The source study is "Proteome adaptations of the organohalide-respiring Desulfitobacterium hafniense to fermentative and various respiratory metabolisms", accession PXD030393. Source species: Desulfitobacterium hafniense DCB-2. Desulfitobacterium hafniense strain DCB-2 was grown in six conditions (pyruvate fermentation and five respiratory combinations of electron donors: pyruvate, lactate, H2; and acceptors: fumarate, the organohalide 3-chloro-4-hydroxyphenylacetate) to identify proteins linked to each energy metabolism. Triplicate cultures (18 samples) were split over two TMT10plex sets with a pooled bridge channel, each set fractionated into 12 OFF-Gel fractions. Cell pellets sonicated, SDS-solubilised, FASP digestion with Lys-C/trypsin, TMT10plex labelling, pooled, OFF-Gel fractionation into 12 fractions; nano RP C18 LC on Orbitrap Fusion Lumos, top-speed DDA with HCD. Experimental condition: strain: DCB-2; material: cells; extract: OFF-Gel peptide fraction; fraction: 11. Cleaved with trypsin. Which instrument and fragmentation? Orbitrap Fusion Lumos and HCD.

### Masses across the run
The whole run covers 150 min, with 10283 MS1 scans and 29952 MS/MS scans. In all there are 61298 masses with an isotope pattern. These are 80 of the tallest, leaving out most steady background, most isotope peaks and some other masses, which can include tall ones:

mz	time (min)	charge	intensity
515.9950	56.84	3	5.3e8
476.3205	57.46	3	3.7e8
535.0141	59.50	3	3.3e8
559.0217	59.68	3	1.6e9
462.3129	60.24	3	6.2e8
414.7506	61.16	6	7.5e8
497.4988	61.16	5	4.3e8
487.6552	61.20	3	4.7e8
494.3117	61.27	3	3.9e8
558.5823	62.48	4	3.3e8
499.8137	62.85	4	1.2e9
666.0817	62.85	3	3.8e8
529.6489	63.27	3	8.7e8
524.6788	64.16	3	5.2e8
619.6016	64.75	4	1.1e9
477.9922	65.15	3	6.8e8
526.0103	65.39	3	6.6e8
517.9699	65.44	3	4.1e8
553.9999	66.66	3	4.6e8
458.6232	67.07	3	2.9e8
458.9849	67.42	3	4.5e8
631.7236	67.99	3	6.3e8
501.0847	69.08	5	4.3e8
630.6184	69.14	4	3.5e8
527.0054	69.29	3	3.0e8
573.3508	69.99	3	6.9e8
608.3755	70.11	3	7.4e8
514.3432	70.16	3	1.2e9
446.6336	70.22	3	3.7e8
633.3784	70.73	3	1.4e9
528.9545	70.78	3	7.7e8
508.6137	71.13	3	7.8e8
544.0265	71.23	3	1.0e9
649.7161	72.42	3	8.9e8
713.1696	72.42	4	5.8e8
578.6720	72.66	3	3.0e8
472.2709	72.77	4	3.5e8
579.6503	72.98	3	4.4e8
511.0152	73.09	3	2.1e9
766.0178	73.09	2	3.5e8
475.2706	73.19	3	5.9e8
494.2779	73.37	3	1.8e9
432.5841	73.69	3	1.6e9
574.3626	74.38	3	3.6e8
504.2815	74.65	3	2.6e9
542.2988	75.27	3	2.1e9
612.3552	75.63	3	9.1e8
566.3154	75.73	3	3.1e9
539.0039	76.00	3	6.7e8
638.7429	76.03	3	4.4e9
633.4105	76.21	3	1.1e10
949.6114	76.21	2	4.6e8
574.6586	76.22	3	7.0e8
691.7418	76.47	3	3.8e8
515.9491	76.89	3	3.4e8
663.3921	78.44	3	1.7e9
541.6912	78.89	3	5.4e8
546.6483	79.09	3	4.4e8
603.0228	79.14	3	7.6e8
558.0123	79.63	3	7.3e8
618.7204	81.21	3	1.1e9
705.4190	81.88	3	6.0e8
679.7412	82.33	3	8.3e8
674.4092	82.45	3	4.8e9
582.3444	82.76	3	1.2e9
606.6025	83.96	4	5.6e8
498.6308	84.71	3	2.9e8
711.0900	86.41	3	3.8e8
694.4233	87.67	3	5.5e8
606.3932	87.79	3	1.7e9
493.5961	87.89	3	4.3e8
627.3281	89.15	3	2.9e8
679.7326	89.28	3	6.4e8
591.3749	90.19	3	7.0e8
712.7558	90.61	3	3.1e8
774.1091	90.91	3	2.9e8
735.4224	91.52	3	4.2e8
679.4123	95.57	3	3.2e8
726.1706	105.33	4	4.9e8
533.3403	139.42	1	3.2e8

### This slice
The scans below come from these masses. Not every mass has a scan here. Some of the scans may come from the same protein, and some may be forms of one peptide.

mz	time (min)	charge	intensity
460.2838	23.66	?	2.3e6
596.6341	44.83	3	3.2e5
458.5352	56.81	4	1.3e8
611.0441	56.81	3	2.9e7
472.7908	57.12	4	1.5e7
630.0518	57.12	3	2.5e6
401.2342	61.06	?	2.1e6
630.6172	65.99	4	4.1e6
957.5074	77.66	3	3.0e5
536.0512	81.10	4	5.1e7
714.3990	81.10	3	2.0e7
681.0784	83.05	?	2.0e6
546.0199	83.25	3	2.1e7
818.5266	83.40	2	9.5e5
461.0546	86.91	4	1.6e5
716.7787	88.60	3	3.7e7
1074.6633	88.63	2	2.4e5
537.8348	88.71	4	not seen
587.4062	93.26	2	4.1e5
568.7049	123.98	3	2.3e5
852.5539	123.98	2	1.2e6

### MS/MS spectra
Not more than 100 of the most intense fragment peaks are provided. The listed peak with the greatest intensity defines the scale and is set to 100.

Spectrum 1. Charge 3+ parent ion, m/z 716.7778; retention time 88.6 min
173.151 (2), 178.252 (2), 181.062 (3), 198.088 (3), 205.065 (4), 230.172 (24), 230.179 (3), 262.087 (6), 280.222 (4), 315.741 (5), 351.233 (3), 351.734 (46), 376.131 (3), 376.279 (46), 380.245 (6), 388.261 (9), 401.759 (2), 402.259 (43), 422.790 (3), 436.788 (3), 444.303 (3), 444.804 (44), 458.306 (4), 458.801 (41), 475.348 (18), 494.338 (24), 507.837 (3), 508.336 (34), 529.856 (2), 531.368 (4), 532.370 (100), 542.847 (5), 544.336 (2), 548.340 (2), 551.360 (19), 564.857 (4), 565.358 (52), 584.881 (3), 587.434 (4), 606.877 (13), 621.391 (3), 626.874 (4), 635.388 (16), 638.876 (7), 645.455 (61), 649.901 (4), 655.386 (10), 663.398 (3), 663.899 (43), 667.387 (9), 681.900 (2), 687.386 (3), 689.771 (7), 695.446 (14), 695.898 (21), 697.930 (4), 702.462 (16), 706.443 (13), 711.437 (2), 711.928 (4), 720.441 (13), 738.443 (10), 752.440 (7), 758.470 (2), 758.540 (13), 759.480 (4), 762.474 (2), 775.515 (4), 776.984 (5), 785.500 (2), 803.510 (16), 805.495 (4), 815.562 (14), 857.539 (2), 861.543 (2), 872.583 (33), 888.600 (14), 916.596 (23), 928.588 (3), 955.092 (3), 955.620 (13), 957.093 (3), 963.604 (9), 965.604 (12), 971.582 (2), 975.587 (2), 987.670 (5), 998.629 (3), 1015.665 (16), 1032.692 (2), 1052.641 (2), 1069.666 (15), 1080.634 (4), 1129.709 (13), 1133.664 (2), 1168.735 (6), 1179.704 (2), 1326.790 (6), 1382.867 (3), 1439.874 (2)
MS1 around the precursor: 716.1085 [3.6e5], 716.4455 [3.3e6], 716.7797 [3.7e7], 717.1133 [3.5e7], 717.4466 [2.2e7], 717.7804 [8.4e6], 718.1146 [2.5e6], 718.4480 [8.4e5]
Interpreted peaks:
- y1 +K(+229.16), 376.279
- y2 +V, 475.348
- y3 +G, 532.370
- y4 +L, 645.455
- y5 +L, 758.540
- y6 +G, 815.562
- y7 +G, 872.583
- y9 +NM(+15.99), 1133.664
- b1 +(+229.16)-K(+229.16), 587.434
- b2 +D, 702.462
- b2(2+), 351.734
- b3 +T, 803.510
- b3(2+), 402.259
- b4 +I, 916.596
- b4(2+), 458.801
- b5 +V, 1015.665
- b5(2+), 508.336
- b6 +N, 1129.709
- b6(2+), 565.358
- b7(2+) +M(+15.99), 638.876
- b8(2+) +G, 667.387
- b9(2+) +G, 695.898
- b10(2+) +L, 752.440
- y8-64, 955.620
- y9-64, 1069.666
- y10-64, 1168.735
- y12-64, 1382.867
- b3-18, 785.500
- b5-17, 998.629
- b9-64, 1326.790
- b9-17(2+), 687.386
- b10-64, 1439.874
- a3, 775.515
- a4, 888.600
- a5, 987.670
- parent-64(3+), 695.446
- internal M(+15.99)G, 205.065
- internal NM(+15.99), 262.087
- internal NM(+15.99)GG, 376.131
- intact tag, 230.172
Assignment: (+229.16)-K(+229.16)DTIVNM(+15.99)GGLLGVK(+229.16)
Assignment confidence: confident, 99%
Source protein: Tryptophanase (tnaA, Q24Q61)

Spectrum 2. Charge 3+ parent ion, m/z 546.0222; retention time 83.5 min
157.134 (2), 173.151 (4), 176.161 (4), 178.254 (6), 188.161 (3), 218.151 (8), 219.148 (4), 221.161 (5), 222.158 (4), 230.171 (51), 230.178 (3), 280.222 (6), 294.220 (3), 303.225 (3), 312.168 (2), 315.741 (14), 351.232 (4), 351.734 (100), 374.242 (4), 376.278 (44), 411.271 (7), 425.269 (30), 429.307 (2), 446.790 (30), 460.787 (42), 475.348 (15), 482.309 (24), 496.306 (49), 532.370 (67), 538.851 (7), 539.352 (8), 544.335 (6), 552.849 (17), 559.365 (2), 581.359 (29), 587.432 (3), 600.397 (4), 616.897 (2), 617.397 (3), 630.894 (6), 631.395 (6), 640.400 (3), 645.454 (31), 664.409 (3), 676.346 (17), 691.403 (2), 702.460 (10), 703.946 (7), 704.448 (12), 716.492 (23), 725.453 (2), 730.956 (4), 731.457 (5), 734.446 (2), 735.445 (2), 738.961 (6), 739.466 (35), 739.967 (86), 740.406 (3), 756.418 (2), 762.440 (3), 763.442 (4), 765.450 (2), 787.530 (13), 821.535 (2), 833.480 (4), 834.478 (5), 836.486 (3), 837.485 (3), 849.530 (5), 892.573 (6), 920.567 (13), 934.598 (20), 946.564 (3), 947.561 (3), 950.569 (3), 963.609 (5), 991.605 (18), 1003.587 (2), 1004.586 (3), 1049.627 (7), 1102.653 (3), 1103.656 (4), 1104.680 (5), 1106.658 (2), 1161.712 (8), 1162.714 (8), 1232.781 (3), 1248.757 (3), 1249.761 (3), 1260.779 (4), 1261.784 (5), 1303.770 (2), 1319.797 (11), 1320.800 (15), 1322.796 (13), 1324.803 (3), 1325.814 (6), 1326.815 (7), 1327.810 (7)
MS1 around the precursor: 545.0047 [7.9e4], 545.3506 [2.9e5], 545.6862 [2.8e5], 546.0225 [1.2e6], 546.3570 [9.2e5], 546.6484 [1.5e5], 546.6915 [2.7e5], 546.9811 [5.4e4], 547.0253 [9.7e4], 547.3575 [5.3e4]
Interpreted peaks:
- y1 +K(+229.16), 376.278
- y2 +V, 475.348
- y3 +G, 532.370
- y4 +L, 645.454
- y5 +A, 716.492
- y6 +A, 787.530
- y7 +F, 934.598
- y8 +D, 1049.627
- b1 +(+229.16)-K(+229.16), 587.432
- b1(2+), 294.220
- b2 +D, 702.460
- b2(2+), 351.734
- b3 +F, 849.530
- b3(2+), 425.269
- b4 +A, 920.567
- b4(2+), 460.787
- b5 +A, 991.605
- b5(2+), 496.306
- b6 +L, 1104.680
- b6(2+), 552.849
- b7 +G, 1161.712
- b7(2+), 581.359
- b8 +V, 1260.779
- b8(2+), 630.894
- b6-17(2+), 544.335
- a3, 821.535
- a4, 892.573
- a5, 963.609
- a8, 1232.781
- intact tag, 230.171
- b8(2+) isotope, 631.395
- b7 isotope, 1162.714
- b8 isotope, 1261.784
Assignment: (+229.16)-K(+229.16)DFAALGVK(+229.16)
Assignment confidence: confident, 99%
Source protein: Extracellular solute-binding protein family 3 (Dhaf_3796, B8FRQ2)

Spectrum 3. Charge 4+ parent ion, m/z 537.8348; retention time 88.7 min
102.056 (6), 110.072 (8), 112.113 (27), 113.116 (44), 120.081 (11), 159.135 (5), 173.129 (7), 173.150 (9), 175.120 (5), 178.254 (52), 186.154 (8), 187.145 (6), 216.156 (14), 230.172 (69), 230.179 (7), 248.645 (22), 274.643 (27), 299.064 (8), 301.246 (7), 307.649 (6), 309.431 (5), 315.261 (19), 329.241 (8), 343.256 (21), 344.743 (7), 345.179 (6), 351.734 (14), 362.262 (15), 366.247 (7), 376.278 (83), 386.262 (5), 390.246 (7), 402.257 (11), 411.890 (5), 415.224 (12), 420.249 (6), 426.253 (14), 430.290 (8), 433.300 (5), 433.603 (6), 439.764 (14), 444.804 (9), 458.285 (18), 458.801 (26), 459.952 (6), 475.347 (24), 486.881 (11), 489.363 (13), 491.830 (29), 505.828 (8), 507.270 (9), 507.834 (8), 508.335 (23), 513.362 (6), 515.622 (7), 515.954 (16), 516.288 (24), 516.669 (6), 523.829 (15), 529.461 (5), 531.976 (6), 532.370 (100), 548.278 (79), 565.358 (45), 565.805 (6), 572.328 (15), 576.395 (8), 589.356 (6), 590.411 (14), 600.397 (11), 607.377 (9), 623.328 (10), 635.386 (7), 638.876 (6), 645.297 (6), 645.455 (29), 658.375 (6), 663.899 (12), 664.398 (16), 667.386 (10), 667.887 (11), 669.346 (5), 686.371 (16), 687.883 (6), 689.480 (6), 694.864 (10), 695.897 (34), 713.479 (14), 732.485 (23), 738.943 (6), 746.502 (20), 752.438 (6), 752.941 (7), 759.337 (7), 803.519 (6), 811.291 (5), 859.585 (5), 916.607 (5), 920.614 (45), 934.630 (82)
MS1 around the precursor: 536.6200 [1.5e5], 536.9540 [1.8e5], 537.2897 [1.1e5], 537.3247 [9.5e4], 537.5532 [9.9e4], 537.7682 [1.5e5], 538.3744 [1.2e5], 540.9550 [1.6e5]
Same neutral mass as scan 1, at another charge and at about the same time. Recurring here: that scan's b7(2+), b8(2+), b9(2+), b10(2+), y1, y2, y3 and y4.
Interpreted peaks:
- y1 +K(+229.16), 376.278
- y2 +V, 475.347
- y3 +G, 532.370
- y4 +L, 645.455
- b2(2+) +(+229.16)-K(+229.16)D, 351.734
- b3(2+) +T, 402.257
- b4(2+) +I, 458.801
- b5(2+) +V, 508.335
- b6(2+) +N, 565.358
- b7(2+) +M(+15.99), 638.876
- b8(2+) +G, 667.386
- b9(2+) +G, 695.897
- b10(2+) +L, 752.438
- b8-18(2+), 658.375
- intact tag, 230.172
- b8(2+) isotope, 667.887
- b10(2+) isotope, 752.941
Assignment: (+229.16)-K(+229.16)DTIVNM(+15.99)GGLLGVK(+229.16)
Assignment confidence: confident, 99%
Source protein: Tryptophanase (tnaA, Q24Q61)

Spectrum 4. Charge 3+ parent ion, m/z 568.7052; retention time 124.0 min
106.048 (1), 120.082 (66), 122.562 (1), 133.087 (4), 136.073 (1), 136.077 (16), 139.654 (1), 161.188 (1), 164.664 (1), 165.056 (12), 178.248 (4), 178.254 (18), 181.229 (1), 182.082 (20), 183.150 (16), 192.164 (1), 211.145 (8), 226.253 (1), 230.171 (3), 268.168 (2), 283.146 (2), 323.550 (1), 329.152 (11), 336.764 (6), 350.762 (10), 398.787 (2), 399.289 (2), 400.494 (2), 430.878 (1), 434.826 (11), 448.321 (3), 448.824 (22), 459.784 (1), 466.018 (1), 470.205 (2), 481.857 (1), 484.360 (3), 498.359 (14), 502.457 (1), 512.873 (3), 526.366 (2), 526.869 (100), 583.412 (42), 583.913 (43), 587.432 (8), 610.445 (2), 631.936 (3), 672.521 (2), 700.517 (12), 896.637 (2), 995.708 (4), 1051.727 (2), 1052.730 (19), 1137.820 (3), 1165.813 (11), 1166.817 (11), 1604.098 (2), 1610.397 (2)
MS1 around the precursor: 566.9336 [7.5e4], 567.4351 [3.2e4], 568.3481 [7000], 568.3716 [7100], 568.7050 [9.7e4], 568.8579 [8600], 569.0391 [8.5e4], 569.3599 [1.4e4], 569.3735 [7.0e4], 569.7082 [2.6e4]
Interpreted peaks:
- y1 +Y, 182.082
- y2 +F, 329.152
- b1 +(+229.16)-K(+229.16), 587.432
- b2 +I, 700.517
- b2(2+), 350.762
- b3(2+) +P, 399.289
- b4 +V, 896.637
- b4(2+), 448.824
- b5 +V, 995.708
- b5(2+), 498.359
- b6 +G, 1052.730
- b6(2+), 526.869
- b7 +I, 1165.813
- b7(2+), 583.412
- b8(2+) +P, 631.936
- a2, 672.521
- a7, 1137.820
- internal IP-28, 183.150
- internal IP, 211.145
- internal GIP, 268.168
- immonium F, 120.082
- immonium Y, 136.077
- intact tag, 230.171
- b7(2+) isotope, 583.913
- b7 isotope, 1166.817
Assignment: (+229.16)-K(+229.16)IPVVGIPIFY
Assignment confidence: confident, 99%
Source protein: Methicillin resistance protein (Dhaf_4843, B8FZ86)

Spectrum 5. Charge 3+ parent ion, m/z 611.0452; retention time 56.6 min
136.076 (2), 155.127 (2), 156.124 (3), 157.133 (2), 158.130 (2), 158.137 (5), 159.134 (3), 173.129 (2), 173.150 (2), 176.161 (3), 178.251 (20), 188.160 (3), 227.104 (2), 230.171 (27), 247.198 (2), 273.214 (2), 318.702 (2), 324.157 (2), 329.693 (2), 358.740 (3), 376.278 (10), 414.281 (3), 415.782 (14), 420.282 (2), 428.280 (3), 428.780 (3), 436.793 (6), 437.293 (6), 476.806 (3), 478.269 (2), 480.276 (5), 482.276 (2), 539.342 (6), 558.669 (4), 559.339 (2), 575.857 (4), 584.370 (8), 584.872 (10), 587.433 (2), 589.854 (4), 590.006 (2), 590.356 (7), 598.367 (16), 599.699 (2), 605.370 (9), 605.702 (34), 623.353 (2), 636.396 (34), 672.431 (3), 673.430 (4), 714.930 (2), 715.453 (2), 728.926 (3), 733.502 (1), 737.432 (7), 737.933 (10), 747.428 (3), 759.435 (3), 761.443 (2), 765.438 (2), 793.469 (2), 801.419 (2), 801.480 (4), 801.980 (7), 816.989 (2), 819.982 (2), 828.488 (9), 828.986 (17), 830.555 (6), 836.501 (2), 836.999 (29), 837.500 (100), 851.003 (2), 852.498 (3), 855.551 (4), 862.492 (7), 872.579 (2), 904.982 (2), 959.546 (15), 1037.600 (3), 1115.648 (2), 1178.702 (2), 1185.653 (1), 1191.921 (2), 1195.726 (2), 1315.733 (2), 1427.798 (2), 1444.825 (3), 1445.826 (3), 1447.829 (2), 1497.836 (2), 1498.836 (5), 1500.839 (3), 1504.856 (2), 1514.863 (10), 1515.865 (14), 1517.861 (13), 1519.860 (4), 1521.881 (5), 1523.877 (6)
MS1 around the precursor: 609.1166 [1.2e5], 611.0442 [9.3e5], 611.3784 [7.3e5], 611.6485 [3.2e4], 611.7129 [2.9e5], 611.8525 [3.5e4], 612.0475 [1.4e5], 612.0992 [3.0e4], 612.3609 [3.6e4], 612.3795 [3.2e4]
Interpreted peaks:
- y1 +K(+229.16), 376.278
- y2 +Y, 539.342
- y3 +P, 636.396
- y3(2+), 318.702
- y4 +E, 765.438
- y5 +P, 862.492
- y6 +P, 959.546
- y6(2+), 480.276
- y7 +R, 1115.648
- b1 +(+229.16)-K(+229.16), 587.433
- b2(2+) +E, 358.740
- b3 +R, 872.579
- b3(2+), 436.793
- b6 +PPE, 1195.726
- b6(2+), 598.367
- y4-18, 747.428
- b3-17, 855.551
- b3-17(2+), 428.280
- b4-17(2+), 476.806
- b6-17, 1178.702
- b6-17(2+), 589.854
- parent-17(3+), 605.370
- internal PPE, 324.157
- immonium Y, 136.076
- intact tag, 230.171
- b3(2+) isotope, 437.293
Assignment: (+229.16)-K(+229.16)ERPPEPYK(+229.16)
Assignment confidence: confident, 99%
Source protein: Large ribosomal subunit protein uL6 (rplF, B8G1Y1)

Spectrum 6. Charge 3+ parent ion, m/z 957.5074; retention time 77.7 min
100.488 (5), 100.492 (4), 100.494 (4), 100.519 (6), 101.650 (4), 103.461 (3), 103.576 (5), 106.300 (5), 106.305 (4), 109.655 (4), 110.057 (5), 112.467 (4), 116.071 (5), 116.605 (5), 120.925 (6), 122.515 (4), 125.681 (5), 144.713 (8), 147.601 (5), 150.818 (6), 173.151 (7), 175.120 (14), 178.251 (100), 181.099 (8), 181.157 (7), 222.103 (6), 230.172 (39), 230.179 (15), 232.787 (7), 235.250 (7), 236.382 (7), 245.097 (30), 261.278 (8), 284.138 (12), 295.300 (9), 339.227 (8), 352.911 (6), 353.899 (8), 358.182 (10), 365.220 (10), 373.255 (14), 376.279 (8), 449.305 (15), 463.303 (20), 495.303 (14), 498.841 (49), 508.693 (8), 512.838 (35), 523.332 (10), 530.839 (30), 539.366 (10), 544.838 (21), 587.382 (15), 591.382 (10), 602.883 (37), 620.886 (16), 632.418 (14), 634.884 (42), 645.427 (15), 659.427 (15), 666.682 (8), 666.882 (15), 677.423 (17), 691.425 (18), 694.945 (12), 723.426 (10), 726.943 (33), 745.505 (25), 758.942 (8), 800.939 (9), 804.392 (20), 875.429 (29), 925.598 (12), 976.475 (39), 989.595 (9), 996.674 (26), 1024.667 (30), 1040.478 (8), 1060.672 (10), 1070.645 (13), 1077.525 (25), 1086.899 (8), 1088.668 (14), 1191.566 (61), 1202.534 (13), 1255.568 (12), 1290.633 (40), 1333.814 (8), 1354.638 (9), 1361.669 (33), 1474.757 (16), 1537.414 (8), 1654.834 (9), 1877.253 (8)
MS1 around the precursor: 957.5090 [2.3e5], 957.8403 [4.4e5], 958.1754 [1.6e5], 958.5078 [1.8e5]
Interpreted peaks:
- y1 +R, 175.120
- y10, 1040.478
- y12 +NT, 1255.568
- y13 +V, 1354.638
- b3 +(+229.16)-SAK(+229.16), 745.505
- b3(2+), 373.255
- b8(2+), 666.882
- b9(2+) +I, 723.426
- b10(2+) +A, 758.942
- y8-64, 804.392
- y9-64, 875.429
- y10-64, 976.475
- y11-64, 1077.525
- y12-64, 1191.566
- y13-64, 1290.633
- y15-64, 1474.757
- intact tag, 230.172
Assignment: (+229.16)-SAK(+229.16)PM(+31.99)VPMIAVNTTAGTASEM(+15.99)TR
Assignment confidence: unlikely, 20%
Close rivals: (+229.16)-SAK(+229.16)PMVPM(+31.99)IAVNTTAGTASEM(+15.99)TR - unlikely, 15%; anything else - likely, 65%
The doubt is over which residue is modified.
Source protein: Iron-containing alcohol dehydrogenase (Dhaf_0514, B8FUT5), if the peptide is right

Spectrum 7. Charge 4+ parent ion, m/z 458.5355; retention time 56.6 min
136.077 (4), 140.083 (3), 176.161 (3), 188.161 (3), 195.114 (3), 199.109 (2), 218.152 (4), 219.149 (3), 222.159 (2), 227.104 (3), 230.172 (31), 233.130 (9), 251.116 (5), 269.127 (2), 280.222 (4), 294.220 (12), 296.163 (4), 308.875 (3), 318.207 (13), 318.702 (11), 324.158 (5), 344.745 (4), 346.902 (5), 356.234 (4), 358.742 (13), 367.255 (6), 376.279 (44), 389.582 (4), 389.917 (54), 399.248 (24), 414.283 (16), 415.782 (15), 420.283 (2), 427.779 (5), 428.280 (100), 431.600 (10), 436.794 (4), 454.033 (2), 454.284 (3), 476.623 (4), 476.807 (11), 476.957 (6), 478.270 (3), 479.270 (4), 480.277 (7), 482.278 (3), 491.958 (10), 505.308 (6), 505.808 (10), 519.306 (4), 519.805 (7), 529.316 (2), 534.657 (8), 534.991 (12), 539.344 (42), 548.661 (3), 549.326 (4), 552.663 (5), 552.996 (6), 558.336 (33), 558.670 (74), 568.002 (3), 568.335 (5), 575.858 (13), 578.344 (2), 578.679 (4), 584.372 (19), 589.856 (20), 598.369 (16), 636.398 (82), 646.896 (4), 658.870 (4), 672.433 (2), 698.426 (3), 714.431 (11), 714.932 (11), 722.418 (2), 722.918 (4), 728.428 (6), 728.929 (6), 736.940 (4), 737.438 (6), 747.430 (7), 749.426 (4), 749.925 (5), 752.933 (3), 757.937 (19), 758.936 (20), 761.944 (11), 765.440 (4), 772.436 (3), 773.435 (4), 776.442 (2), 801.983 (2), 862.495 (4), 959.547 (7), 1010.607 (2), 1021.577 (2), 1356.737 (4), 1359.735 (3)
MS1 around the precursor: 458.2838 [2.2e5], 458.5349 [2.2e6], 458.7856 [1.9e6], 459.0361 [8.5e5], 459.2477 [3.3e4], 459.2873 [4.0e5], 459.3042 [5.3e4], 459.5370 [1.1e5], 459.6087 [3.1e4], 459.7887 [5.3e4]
Same neutral mass as scan 5, in a different charge state and at about the same time. Recurring here: that scan's y1, y2, y3, y3(2+), y4, y5, y6 and y6(2+).
Interpreted peaks:
- y1 +K(+229.16), 376.279
- y2 +Y, 539.344
- y3 +P, 636.398
- y3(2+), 318.702
- y4 +E, 765.440
- y5 +P, 862.495
- y6 +P, 959.547
- y6(2+), 480.277
- b1(2+) +(+229.16)-K(+229.16), 294.220
- b2(2+) +E, 358.742
- b3(2+) +R, 436.794
- b5(3+) +PP, 356.234
- b6(2+) +E, 598.369
- b6(3+), 399.248
- b7(2+) +P, 646.896
- b7(3+), 431.600
- b8(2+) +Y, 728.428
- y4-18, 747.430
- y7-18(2+), 549.326
- b3-17(2+), 428.280
- b4-17(2+), 476.807
- b6-17(2+), 589.856
- parent-18(4+), 454.033
- parent-17(4+), 454.284
- internal PP, 195.114
- internal PE-28, 199.109
- internal PE, 227.104
- internal PPE, 324.158
- immonium Y, 136.077
- intact tag, 230.172
- b8(2+) isotope, 728.929
Assignment: (+229.16)-K(+229.16)ERPPEPYK(+229.16)
Assignment confidence: confident, 99%
Source protein: Large ribosomal subunit protein uL6 (rplF, B8G1Y1)

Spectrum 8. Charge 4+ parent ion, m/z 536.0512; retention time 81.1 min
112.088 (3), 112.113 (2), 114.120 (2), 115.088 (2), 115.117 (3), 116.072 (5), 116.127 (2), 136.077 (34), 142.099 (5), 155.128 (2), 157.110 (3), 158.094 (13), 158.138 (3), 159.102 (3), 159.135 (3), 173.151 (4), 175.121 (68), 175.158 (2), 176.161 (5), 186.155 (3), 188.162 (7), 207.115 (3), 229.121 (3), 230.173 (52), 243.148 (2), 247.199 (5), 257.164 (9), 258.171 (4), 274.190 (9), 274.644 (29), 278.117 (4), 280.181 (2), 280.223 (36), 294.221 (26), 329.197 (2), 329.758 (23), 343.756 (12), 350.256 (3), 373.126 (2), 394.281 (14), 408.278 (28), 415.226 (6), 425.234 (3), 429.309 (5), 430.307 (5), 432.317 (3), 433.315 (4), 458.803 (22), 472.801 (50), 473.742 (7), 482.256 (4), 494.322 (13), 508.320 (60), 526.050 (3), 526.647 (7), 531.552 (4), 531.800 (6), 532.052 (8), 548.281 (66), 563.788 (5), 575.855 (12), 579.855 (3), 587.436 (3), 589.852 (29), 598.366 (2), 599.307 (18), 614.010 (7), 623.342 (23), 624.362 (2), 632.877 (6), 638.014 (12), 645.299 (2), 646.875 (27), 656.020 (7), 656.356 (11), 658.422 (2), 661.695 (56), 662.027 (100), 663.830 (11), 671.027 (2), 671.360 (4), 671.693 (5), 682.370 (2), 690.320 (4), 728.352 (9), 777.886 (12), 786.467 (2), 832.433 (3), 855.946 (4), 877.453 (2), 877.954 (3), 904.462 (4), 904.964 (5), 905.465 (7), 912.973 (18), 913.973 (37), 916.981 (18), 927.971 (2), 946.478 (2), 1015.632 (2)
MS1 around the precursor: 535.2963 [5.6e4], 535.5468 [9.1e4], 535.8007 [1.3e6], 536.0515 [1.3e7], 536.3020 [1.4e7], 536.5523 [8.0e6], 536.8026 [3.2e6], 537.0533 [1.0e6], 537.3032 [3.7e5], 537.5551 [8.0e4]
Interpreted peaks: no assignments
Assignment: not identified

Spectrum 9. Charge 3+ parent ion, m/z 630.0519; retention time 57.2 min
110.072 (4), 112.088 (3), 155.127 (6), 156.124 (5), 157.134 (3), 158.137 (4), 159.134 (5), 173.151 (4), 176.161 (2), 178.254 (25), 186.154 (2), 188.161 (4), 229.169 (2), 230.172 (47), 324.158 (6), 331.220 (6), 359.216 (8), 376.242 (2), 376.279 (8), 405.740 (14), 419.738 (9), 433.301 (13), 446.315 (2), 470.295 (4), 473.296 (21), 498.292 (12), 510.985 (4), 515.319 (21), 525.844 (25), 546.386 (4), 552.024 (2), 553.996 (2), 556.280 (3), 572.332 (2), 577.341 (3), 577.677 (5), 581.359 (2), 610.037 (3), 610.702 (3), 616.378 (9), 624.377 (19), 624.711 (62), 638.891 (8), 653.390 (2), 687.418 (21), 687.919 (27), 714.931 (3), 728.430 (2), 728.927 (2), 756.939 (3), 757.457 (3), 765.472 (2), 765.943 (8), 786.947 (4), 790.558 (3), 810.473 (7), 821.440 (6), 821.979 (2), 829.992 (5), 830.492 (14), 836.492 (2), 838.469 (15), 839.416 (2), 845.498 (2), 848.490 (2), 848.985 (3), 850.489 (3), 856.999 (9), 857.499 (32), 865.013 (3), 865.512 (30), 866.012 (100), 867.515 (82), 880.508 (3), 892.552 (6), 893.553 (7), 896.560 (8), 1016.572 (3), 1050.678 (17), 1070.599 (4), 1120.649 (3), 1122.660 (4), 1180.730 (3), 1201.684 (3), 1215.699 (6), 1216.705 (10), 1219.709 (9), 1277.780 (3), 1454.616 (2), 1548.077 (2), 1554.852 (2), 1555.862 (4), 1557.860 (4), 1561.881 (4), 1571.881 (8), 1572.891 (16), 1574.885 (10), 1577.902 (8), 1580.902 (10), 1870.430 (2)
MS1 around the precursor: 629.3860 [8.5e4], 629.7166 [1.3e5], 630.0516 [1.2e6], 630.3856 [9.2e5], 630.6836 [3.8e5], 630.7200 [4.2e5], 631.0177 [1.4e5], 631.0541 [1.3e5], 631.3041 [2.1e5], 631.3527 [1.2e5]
Interpreted peaks:
- y1 +K(+229.16), 376.279
- y2 +G, 433.301
- y3 +K(+229.16), 790.558
- y5 +PY, 1050.678
- y5(2+), 525.844
- y7(2+) +PE, 638.891
- y8(2+) +P, 687.418
- y9(2+) +R, 765.472
- b1 +(+229.16)-E, 359.216
- b2 +R, 515.319
- b5 +PPE, 838.469
- b5(2+), 419.738
- b8(2+) +PYK(+229.16), 728.430
- b9(2+) +G, 756.939
- y6-18(2+), 581.359
- b2-17, 498.292
- b5-17, 821.440
- a1, 331.220
- a5, 810.473
- parent-17(3+), 624.377
- internal PPE, 324.158
- immonium R-17, 112.088
- intact tag, 230.172
- y8(2+) isotope, 687.919
- b8(2+) isotope, 728.927
Assignment: (+229.16)-ERPPEPYK(+229.16)GK(+229.16)
Assignment confidence: confident, 99%
Source protein: Large ribosomal subunit protein uL6 (rplF, B8G1Y1)

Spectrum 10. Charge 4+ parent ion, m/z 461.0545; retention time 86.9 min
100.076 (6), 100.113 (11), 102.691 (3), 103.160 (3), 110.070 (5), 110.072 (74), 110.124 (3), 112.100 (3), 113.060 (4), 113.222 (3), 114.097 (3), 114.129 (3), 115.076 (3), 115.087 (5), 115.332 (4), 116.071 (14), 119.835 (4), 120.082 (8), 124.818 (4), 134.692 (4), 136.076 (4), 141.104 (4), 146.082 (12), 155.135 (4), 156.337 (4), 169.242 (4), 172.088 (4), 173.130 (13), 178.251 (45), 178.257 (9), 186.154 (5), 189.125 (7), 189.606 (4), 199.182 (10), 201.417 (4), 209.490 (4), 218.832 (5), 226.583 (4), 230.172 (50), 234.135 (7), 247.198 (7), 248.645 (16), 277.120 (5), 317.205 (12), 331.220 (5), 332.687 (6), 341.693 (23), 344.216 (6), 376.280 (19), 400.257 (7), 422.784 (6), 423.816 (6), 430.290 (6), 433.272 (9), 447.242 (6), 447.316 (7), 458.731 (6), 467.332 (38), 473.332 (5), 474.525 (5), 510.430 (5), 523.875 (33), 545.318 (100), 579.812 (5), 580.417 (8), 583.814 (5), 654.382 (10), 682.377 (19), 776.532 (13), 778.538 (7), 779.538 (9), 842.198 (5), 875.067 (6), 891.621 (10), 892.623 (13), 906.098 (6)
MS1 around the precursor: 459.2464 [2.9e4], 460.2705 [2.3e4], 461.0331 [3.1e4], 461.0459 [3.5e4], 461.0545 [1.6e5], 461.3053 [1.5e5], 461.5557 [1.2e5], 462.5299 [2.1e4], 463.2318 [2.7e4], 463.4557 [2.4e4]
Interpreted peaks:
- y1 +K(+229.16), 376.280
- y3(2+) +LK(+229.16), 423.816
- y4(2+) +S, 467.332
- y5(2+) +I, 523.875
- y6(2+) +L, 580.417
- b1 +(+229.16)-S, 317.205
- b2 +L, 430.290
- b3 +D, 545.318
- b4 +H, 682.377
- b4(2+), 341.693
- b4-18(2+), 332.687
- a4, 654.382
- immonium H, 110.072
- intact tag, 230.172
Assignment: (+229.16)-SLDHLISLK(+229.16)K(+229.16)
Assignment confidence: confident, 99%
Source protein: Exonuclease RNase T and DNA polymerase III (Dhaf_2950, B8FYQ0)

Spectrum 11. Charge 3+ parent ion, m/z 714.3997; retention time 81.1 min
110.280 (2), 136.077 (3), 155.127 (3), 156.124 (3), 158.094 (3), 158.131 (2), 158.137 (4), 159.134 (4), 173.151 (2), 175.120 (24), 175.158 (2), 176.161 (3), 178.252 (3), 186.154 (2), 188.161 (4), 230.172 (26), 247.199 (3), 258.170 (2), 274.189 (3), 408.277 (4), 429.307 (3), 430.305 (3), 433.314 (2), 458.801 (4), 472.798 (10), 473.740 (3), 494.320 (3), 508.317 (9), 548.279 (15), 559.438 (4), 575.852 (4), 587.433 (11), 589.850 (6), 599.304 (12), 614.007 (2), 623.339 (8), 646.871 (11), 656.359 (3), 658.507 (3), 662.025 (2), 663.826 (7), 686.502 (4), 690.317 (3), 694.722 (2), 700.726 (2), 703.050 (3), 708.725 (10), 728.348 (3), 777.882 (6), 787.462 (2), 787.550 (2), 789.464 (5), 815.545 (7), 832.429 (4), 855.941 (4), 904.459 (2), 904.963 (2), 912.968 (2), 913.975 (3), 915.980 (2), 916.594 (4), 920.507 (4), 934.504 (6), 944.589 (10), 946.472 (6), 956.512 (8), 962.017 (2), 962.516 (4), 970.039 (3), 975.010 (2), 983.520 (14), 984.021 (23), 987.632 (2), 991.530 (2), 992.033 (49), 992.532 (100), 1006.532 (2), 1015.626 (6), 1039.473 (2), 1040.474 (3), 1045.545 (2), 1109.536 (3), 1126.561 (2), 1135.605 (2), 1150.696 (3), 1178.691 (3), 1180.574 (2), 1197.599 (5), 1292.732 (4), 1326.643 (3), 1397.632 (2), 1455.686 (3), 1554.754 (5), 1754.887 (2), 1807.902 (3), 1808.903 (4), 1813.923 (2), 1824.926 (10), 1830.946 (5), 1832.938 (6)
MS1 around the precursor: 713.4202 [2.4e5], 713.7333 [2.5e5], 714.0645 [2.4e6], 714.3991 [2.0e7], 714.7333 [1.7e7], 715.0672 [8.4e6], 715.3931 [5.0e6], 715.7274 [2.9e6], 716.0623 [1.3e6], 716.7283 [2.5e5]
Interpreted peaks: no assignments
Assignment: not identified

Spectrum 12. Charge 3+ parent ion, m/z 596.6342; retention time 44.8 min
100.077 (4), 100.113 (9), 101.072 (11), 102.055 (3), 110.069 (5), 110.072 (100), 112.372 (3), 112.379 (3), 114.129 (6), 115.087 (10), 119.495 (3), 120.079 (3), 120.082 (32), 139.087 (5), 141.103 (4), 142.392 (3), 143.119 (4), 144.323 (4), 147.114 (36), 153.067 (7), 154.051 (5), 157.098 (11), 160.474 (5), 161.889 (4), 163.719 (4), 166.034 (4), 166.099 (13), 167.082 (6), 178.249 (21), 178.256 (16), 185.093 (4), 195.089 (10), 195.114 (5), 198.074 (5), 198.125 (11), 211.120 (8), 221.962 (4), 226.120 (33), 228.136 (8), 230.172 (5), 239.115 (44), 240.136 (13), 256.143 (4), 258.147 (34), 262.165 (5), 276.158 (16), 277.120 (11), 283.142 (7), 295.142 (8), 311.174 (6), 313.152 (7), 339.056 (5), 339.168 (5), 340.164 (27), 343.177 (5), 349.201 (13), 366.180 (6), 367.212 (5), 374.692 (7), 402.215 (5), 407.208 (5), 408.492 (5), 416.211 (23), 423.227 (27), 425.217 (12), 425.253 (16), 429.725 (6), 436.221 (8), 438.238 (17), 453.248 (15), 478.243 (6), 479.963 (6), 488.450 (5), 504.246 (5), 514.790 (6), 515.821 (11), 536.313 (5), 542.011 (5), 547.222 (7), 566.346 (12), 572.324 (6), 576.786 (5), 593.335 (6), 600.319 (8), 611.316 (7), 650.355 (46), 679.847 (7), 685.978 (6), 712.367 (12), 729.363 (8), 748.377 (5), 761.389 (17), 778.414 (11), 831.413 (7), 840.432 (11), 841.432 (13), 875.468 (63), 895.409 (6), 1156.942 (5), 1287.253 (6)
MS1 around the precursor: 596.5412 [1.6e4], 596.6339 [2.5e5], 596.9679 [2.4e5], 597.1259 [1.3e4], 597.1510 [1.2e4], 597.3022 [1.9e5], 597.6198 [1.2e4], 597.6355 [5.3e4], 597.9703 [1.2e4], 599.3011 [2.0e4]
Interpreted peaks: no assignments
Assignment: no reliable match

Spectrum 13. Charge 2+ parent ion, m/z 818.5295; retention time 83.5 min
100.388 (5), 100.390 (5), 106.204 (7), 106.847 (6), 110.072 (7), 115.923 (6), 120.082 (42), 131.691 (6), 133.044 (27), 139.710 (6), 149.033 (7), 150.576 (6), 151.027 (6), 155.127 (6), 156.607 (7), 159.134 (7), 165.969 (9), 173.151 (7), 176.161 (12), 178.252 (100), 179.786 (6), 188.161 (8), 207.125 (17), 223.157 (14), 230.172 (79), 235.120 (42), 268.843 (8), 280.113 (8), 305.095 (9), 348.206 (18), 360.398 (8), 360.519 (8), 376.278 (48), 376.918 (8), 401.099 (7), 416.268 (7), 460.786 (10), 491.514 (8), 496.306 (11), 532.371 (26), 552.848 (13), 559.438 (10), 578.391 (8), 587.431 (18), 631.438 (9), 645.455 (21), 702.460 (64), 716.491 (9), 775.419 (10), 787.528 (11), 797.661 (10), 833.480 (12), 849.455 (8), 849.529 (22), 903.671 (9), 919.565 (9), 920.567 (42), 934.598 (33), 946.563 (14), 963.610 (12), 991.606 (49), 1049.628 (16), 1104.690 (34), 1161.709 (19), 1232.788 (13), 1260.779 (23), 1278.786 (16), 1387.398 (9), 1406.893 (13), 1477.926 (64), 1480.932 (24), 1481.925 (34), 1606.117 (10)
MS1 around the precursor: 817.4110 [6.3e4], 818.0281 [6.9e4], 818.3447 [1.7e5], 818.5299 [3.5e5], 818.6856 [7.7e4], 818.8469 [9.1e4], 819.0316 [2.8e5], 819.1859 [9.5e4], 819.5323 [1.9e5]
Same neutral mass as scan 2, in a different charge state and at about the same time. Shared peaks include that scan's b8, y1, y3, y4, y5, y6, y7 and y8.
Interpreted peaks:
- y1 +K(+229.16), 376.278
- y3 +GV, 532.371
- y4 +L, 645.455
- y5 +A, 716.491
- y6 +A, 787.528
- y7 +F, 934.598
- y8 +D, 1049.628
- b1 +(+229.16)-K(+229.16), 587.431
- b2 +D, 702.460
- b3 +F, 849.529
- b4 +A, 920.567
- b4(2+), 460.786
- b5 +A, 991.606
- b5(2+), 496.306
- b6 +L, 1104.690
- b6(2+), 552.848
- b7 +G, 1161.709
- b8 +V, 1260.779
- a1, 559.438
- a5, 963.610
- a8, 1232.788
- immonium F, 120.082
- intact tag, 230.172
Assignment: (+229.16)-K(+229.16)DFAALGVK(+229.16)
Assignment confidence: confident, 99%
Source protein: Extracellular solute-binding protein family 3 (Dhaf_3796, B8FRQ2)

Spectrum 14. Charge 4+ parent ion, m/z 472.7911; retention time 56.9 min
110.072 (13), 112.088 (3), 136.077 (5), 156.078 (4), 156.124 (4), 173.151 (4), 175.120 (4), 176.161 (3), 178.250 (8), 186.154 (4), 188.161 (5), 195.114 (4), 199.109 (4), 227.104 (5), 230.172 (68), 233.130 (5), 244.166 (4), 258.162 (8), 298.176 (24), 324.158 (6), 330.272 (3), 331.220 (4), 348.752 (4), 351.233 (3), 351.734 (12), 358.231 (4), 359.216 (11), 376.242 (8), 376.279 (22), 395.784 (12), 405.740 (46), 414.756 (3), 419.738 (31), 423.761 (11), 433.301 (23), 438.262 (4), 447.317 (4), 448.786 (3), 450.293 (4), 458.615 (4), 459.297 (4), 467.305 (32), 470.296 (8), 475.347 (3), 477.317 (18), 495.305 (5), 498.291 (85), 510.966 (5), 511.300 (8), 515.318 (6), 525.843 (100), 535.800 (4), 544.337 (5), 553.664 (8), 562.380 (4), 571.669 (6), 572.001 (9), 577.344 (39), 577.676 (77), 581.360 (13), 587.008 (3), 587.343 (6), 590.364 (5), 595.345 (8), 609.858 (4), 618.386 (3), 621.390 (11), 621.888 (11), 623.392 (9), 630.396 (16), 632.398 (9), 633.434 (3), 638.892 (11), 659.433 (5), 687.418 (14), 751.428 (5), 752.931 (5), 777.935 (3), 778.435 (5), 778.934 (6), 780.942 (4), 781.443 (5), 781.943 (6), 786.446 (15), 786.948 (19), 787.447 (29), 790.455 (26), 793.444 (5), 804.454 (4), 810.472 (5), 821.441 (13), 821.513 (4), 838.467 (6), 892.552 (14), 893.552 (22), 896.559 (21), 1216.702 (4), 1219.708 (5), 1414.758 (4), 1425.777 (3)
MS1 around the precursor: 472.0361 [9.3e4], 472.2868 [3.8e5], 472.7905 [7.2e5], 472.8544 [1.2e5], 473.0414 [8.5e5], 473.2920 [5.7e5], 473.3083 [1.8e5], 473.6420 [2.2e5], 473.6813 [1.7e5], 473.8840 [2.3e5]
Same neutral mass as scan 9, in a different charge state and at about the same time. Recurring here: that scan's b2, b5, b5(2+), y1, y2, y5(2+), y7(2+) and y8(2+).
Interpreted peaks:
- y1 +K(+229.16), 376.279
- y2 +G, 433.301
- y3(2+) +K(+229.16), 395.784
- y4(2+) +Y, 477.317
- y5(2+) +P, 525.843
- y6(2+) +E, 590.364
- y7(2+) +P, 638.892
- y8(2+) +P, 687.418
- y8(3+), 458.615
- b1 +(+229.16)-E, 359.216
- b2 +R, 515.318
- b2(2+), 258.162
- b5 +PPE, 838.467
- b5(2+), 419.738
- y6-18(2+), 581.360
- b2-17, 498.291
- b3-17, 595.345
- b3-17(2+), 298.176
- b5-17, 821.441
- a1, 331.220
- a5, 810.472
- internal PPE, 324.158
- internal PYK(+229.16), 618.386
- immonium R-17, 112.088
- immonium Y, 136.077
- intact tag, 230.172
Assignment: (+229.16)-ERPPEPYK(+229.16)GK(+229.16)
Assignment confidence: confident, 99%
Source protein: Large ribosomal subunit protein uL6 (rplF, B8G1Y1)

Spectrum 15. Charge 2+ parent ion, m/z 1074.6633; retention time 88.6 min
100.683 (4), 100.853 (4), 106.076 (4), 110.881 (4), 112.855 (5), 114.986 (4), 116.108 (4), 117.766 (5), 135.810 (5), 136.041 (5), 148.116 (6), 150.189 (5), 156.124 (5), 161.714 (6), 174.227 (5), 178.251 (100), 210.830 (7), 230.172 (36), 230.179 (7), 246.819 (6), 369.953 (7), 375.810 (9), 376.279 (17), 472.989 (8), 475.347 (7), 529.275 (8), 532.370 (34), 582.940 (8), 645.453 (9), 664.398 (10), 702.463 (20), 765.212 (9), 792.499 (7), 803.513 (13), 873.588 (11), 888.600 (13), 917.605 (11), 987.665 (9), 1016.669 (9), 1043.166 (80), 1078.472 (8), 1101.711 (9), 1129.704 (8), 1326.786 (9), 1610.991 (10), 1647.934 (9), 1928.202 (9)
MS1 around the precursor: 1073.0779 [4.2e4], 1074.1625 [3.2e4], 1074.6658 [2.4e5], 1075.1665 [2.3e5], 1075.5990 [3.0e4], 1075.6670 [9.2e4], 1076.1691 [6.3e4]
Same neutral mass as scan 1, in a different charge state and at about the same time. Shared peaks include scan 1's b2, b3, b6, y1, y2, y3 and y4.
Interpreted peaks:
- y1 +K(+229.16), 376.279
- y2 +V, 475.347
- y3 +G, 532.370
- y4 +L, 645.453
- b2 +(+229.16)-K(+229.16)D, 702.463
- b3 +T, 803.513
- b6 +IVN, 1129.704
- b9-64, 1326.786
- a6, 1101.711
- intact tag, 230.172
Assignment: (+229.16)-K(+229.16)DTIVNM(+15.99)GGLLGVK(+229.16)
Assignment confidence: confident, 99%
Source protein: Tryptophanase (tnaA, Q24Q61)

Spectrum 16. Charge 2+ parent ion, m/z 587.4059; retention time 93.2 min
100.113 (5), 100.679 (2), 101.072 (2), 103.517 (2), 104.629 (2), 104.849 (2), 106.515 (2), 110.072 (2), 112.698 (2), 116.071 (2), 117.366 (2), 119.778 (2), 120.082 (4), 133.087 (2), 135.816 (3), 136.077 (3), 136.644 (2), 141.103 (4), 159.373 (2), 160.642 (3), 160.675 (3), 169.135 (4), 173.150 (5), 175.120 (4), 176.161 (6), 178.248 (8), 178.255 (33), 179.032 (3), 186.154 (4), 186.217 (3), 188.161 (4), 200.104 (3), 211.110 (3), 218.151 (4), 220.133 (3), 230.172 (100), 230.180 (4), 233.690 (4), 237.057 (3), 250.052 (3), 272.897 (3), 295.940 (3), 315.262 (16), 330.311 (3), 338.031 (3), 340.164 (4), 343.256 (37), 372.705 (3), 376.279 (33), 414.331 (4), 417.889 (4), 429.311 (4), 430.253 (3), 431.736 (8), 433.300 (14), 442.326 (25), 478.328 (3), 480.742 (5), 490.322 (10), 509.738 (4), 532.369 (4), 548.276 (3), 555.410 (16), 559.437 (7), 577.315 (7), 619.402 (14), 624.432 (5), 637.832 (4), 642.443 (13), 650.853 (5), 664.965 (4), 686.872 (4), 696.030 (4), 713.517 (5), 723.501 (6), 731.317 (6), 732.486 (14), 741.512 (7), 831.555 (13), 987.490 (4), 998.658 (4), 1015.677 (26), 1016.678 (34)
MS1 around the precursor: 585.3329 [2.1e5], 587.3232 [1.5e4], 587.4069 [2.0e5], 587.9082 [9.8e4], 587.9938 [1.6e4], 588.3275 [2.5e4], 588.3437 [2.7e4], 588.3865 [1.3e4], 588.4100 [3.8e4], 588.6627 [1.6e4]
Interpreted peaks:
- y1 +K(+229.16), 376.279
- y2 +G, 433.300
- y3 +V, 532.369
- y4 +S, 619.402
- y5 +L, 732.486
- y6 +V, 831.555
- b1 +(+229.16)-L, 343.256
- b2 +V, 442.326
- b3 +L, 555.410
- b4 +S, 642.443
- b5 +V, 741.512
- b4-18, 624.432
- b5-18, 723.501
- a1, 315.262
- a2, 414.331
- a5, 713.517
- intact tag, 230.172
Assignment: (+229.16)-LVLSVGK(+229.16)
Assignment confidence: confident, 99%
Source protein: Large ribosomal subunit protein uL6 (rplF, B8G1Y1)

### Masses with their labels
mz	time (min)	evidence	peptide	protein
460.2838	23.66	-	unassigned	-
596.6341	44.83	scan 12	unassigned	-
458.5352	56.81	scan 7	(+229.16)-K(+229.16)ERPPEPYK(+229.16)	rplF
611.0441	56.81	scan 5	(+229.16)-K(+229.16)ERPPEPYK(+229.16)	rplF
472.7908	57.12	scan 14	(+229.16)-ERPPEPYK(+229.16)GK(+229.16)	rplF
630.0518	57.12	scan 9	(+229.16)-ERPPEPYK(+229.16)GK(+229.16)	rplF
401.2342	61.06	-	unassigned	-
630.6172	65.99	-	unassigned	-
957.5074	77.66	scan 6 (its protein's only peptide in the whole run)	(+229.16)-SAK(+229.16)PM(+31.99)VPMIAVNTTAGTASEM(+15.99)TR (only a guess)	Iron-containing alcohol dehydrogenase (B8FUT5), if the peptide is right (rests on one peptide)
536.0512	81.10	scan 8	unassigned	-
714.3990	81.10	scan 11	unassigned	-
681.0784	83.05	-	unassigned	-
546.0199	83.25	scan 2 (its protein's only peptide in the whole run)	(+229.16)-K(+229.16)DFAALGVK(+229.16)	Extracellular solute-binding protein family 3 (B8FRQ2) (rests on one peptide)
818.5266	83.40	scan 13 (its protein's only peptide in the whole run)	(+229.16)-K(+229.16)DFAALGVK(+229.16)	Extracellular solute-binding protein family 3 (B8FRQ2) (rests on one peptide)
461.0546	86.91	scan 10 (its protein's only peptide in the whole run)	(+229.16)-SLDHLISLK(+229.16)K(+229.16)	Exonuclease RNase T and DNA polymerase III (B8FYQ0) (rests on one peptide)
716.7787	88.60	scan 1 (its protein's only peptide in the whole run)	(+229.16)-K(+229.16)DTIVNM(+15.99)GGLLGVK(+229.16)	tnaA (rests on one peptide)
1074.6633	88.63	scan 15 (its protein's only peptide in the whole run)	(+229.16)-K(+229.16)DTIVNM(+15.99)GGLLGVK(+229.16)	tnaA (rests on one peptide)
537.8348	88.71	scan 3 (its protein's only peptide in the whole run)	(+229.16)-K(+229.16)DTIVNM(+15.99)GGLLGVK(+229.16)	tnaA (rests on one peptide)
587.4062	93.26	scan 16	(+229.16)-LVLSVGK(+229.16)	rplF
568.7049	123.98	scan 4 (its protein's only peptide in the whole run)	(+229.16)-K(+229.16)IPVVGIPIFY	Methicillin resistance protein (B8FZ86) (rests on one peptide)
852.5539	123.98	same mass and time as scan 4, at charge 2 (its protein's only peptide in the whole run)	(+229.16)-K(+229.16)IPVVGIPIFY	Methicillin resistance protein (B8FZ86) (rests on one peptide)

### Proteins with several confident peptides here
- Scans 5, 7, 9, 14 and 16: 3 peptides of Large ribosomal subunit protein uL6 (rplF, B8G1Y1). These scans cover residues 103-109 and 150-160 of its 184 residues.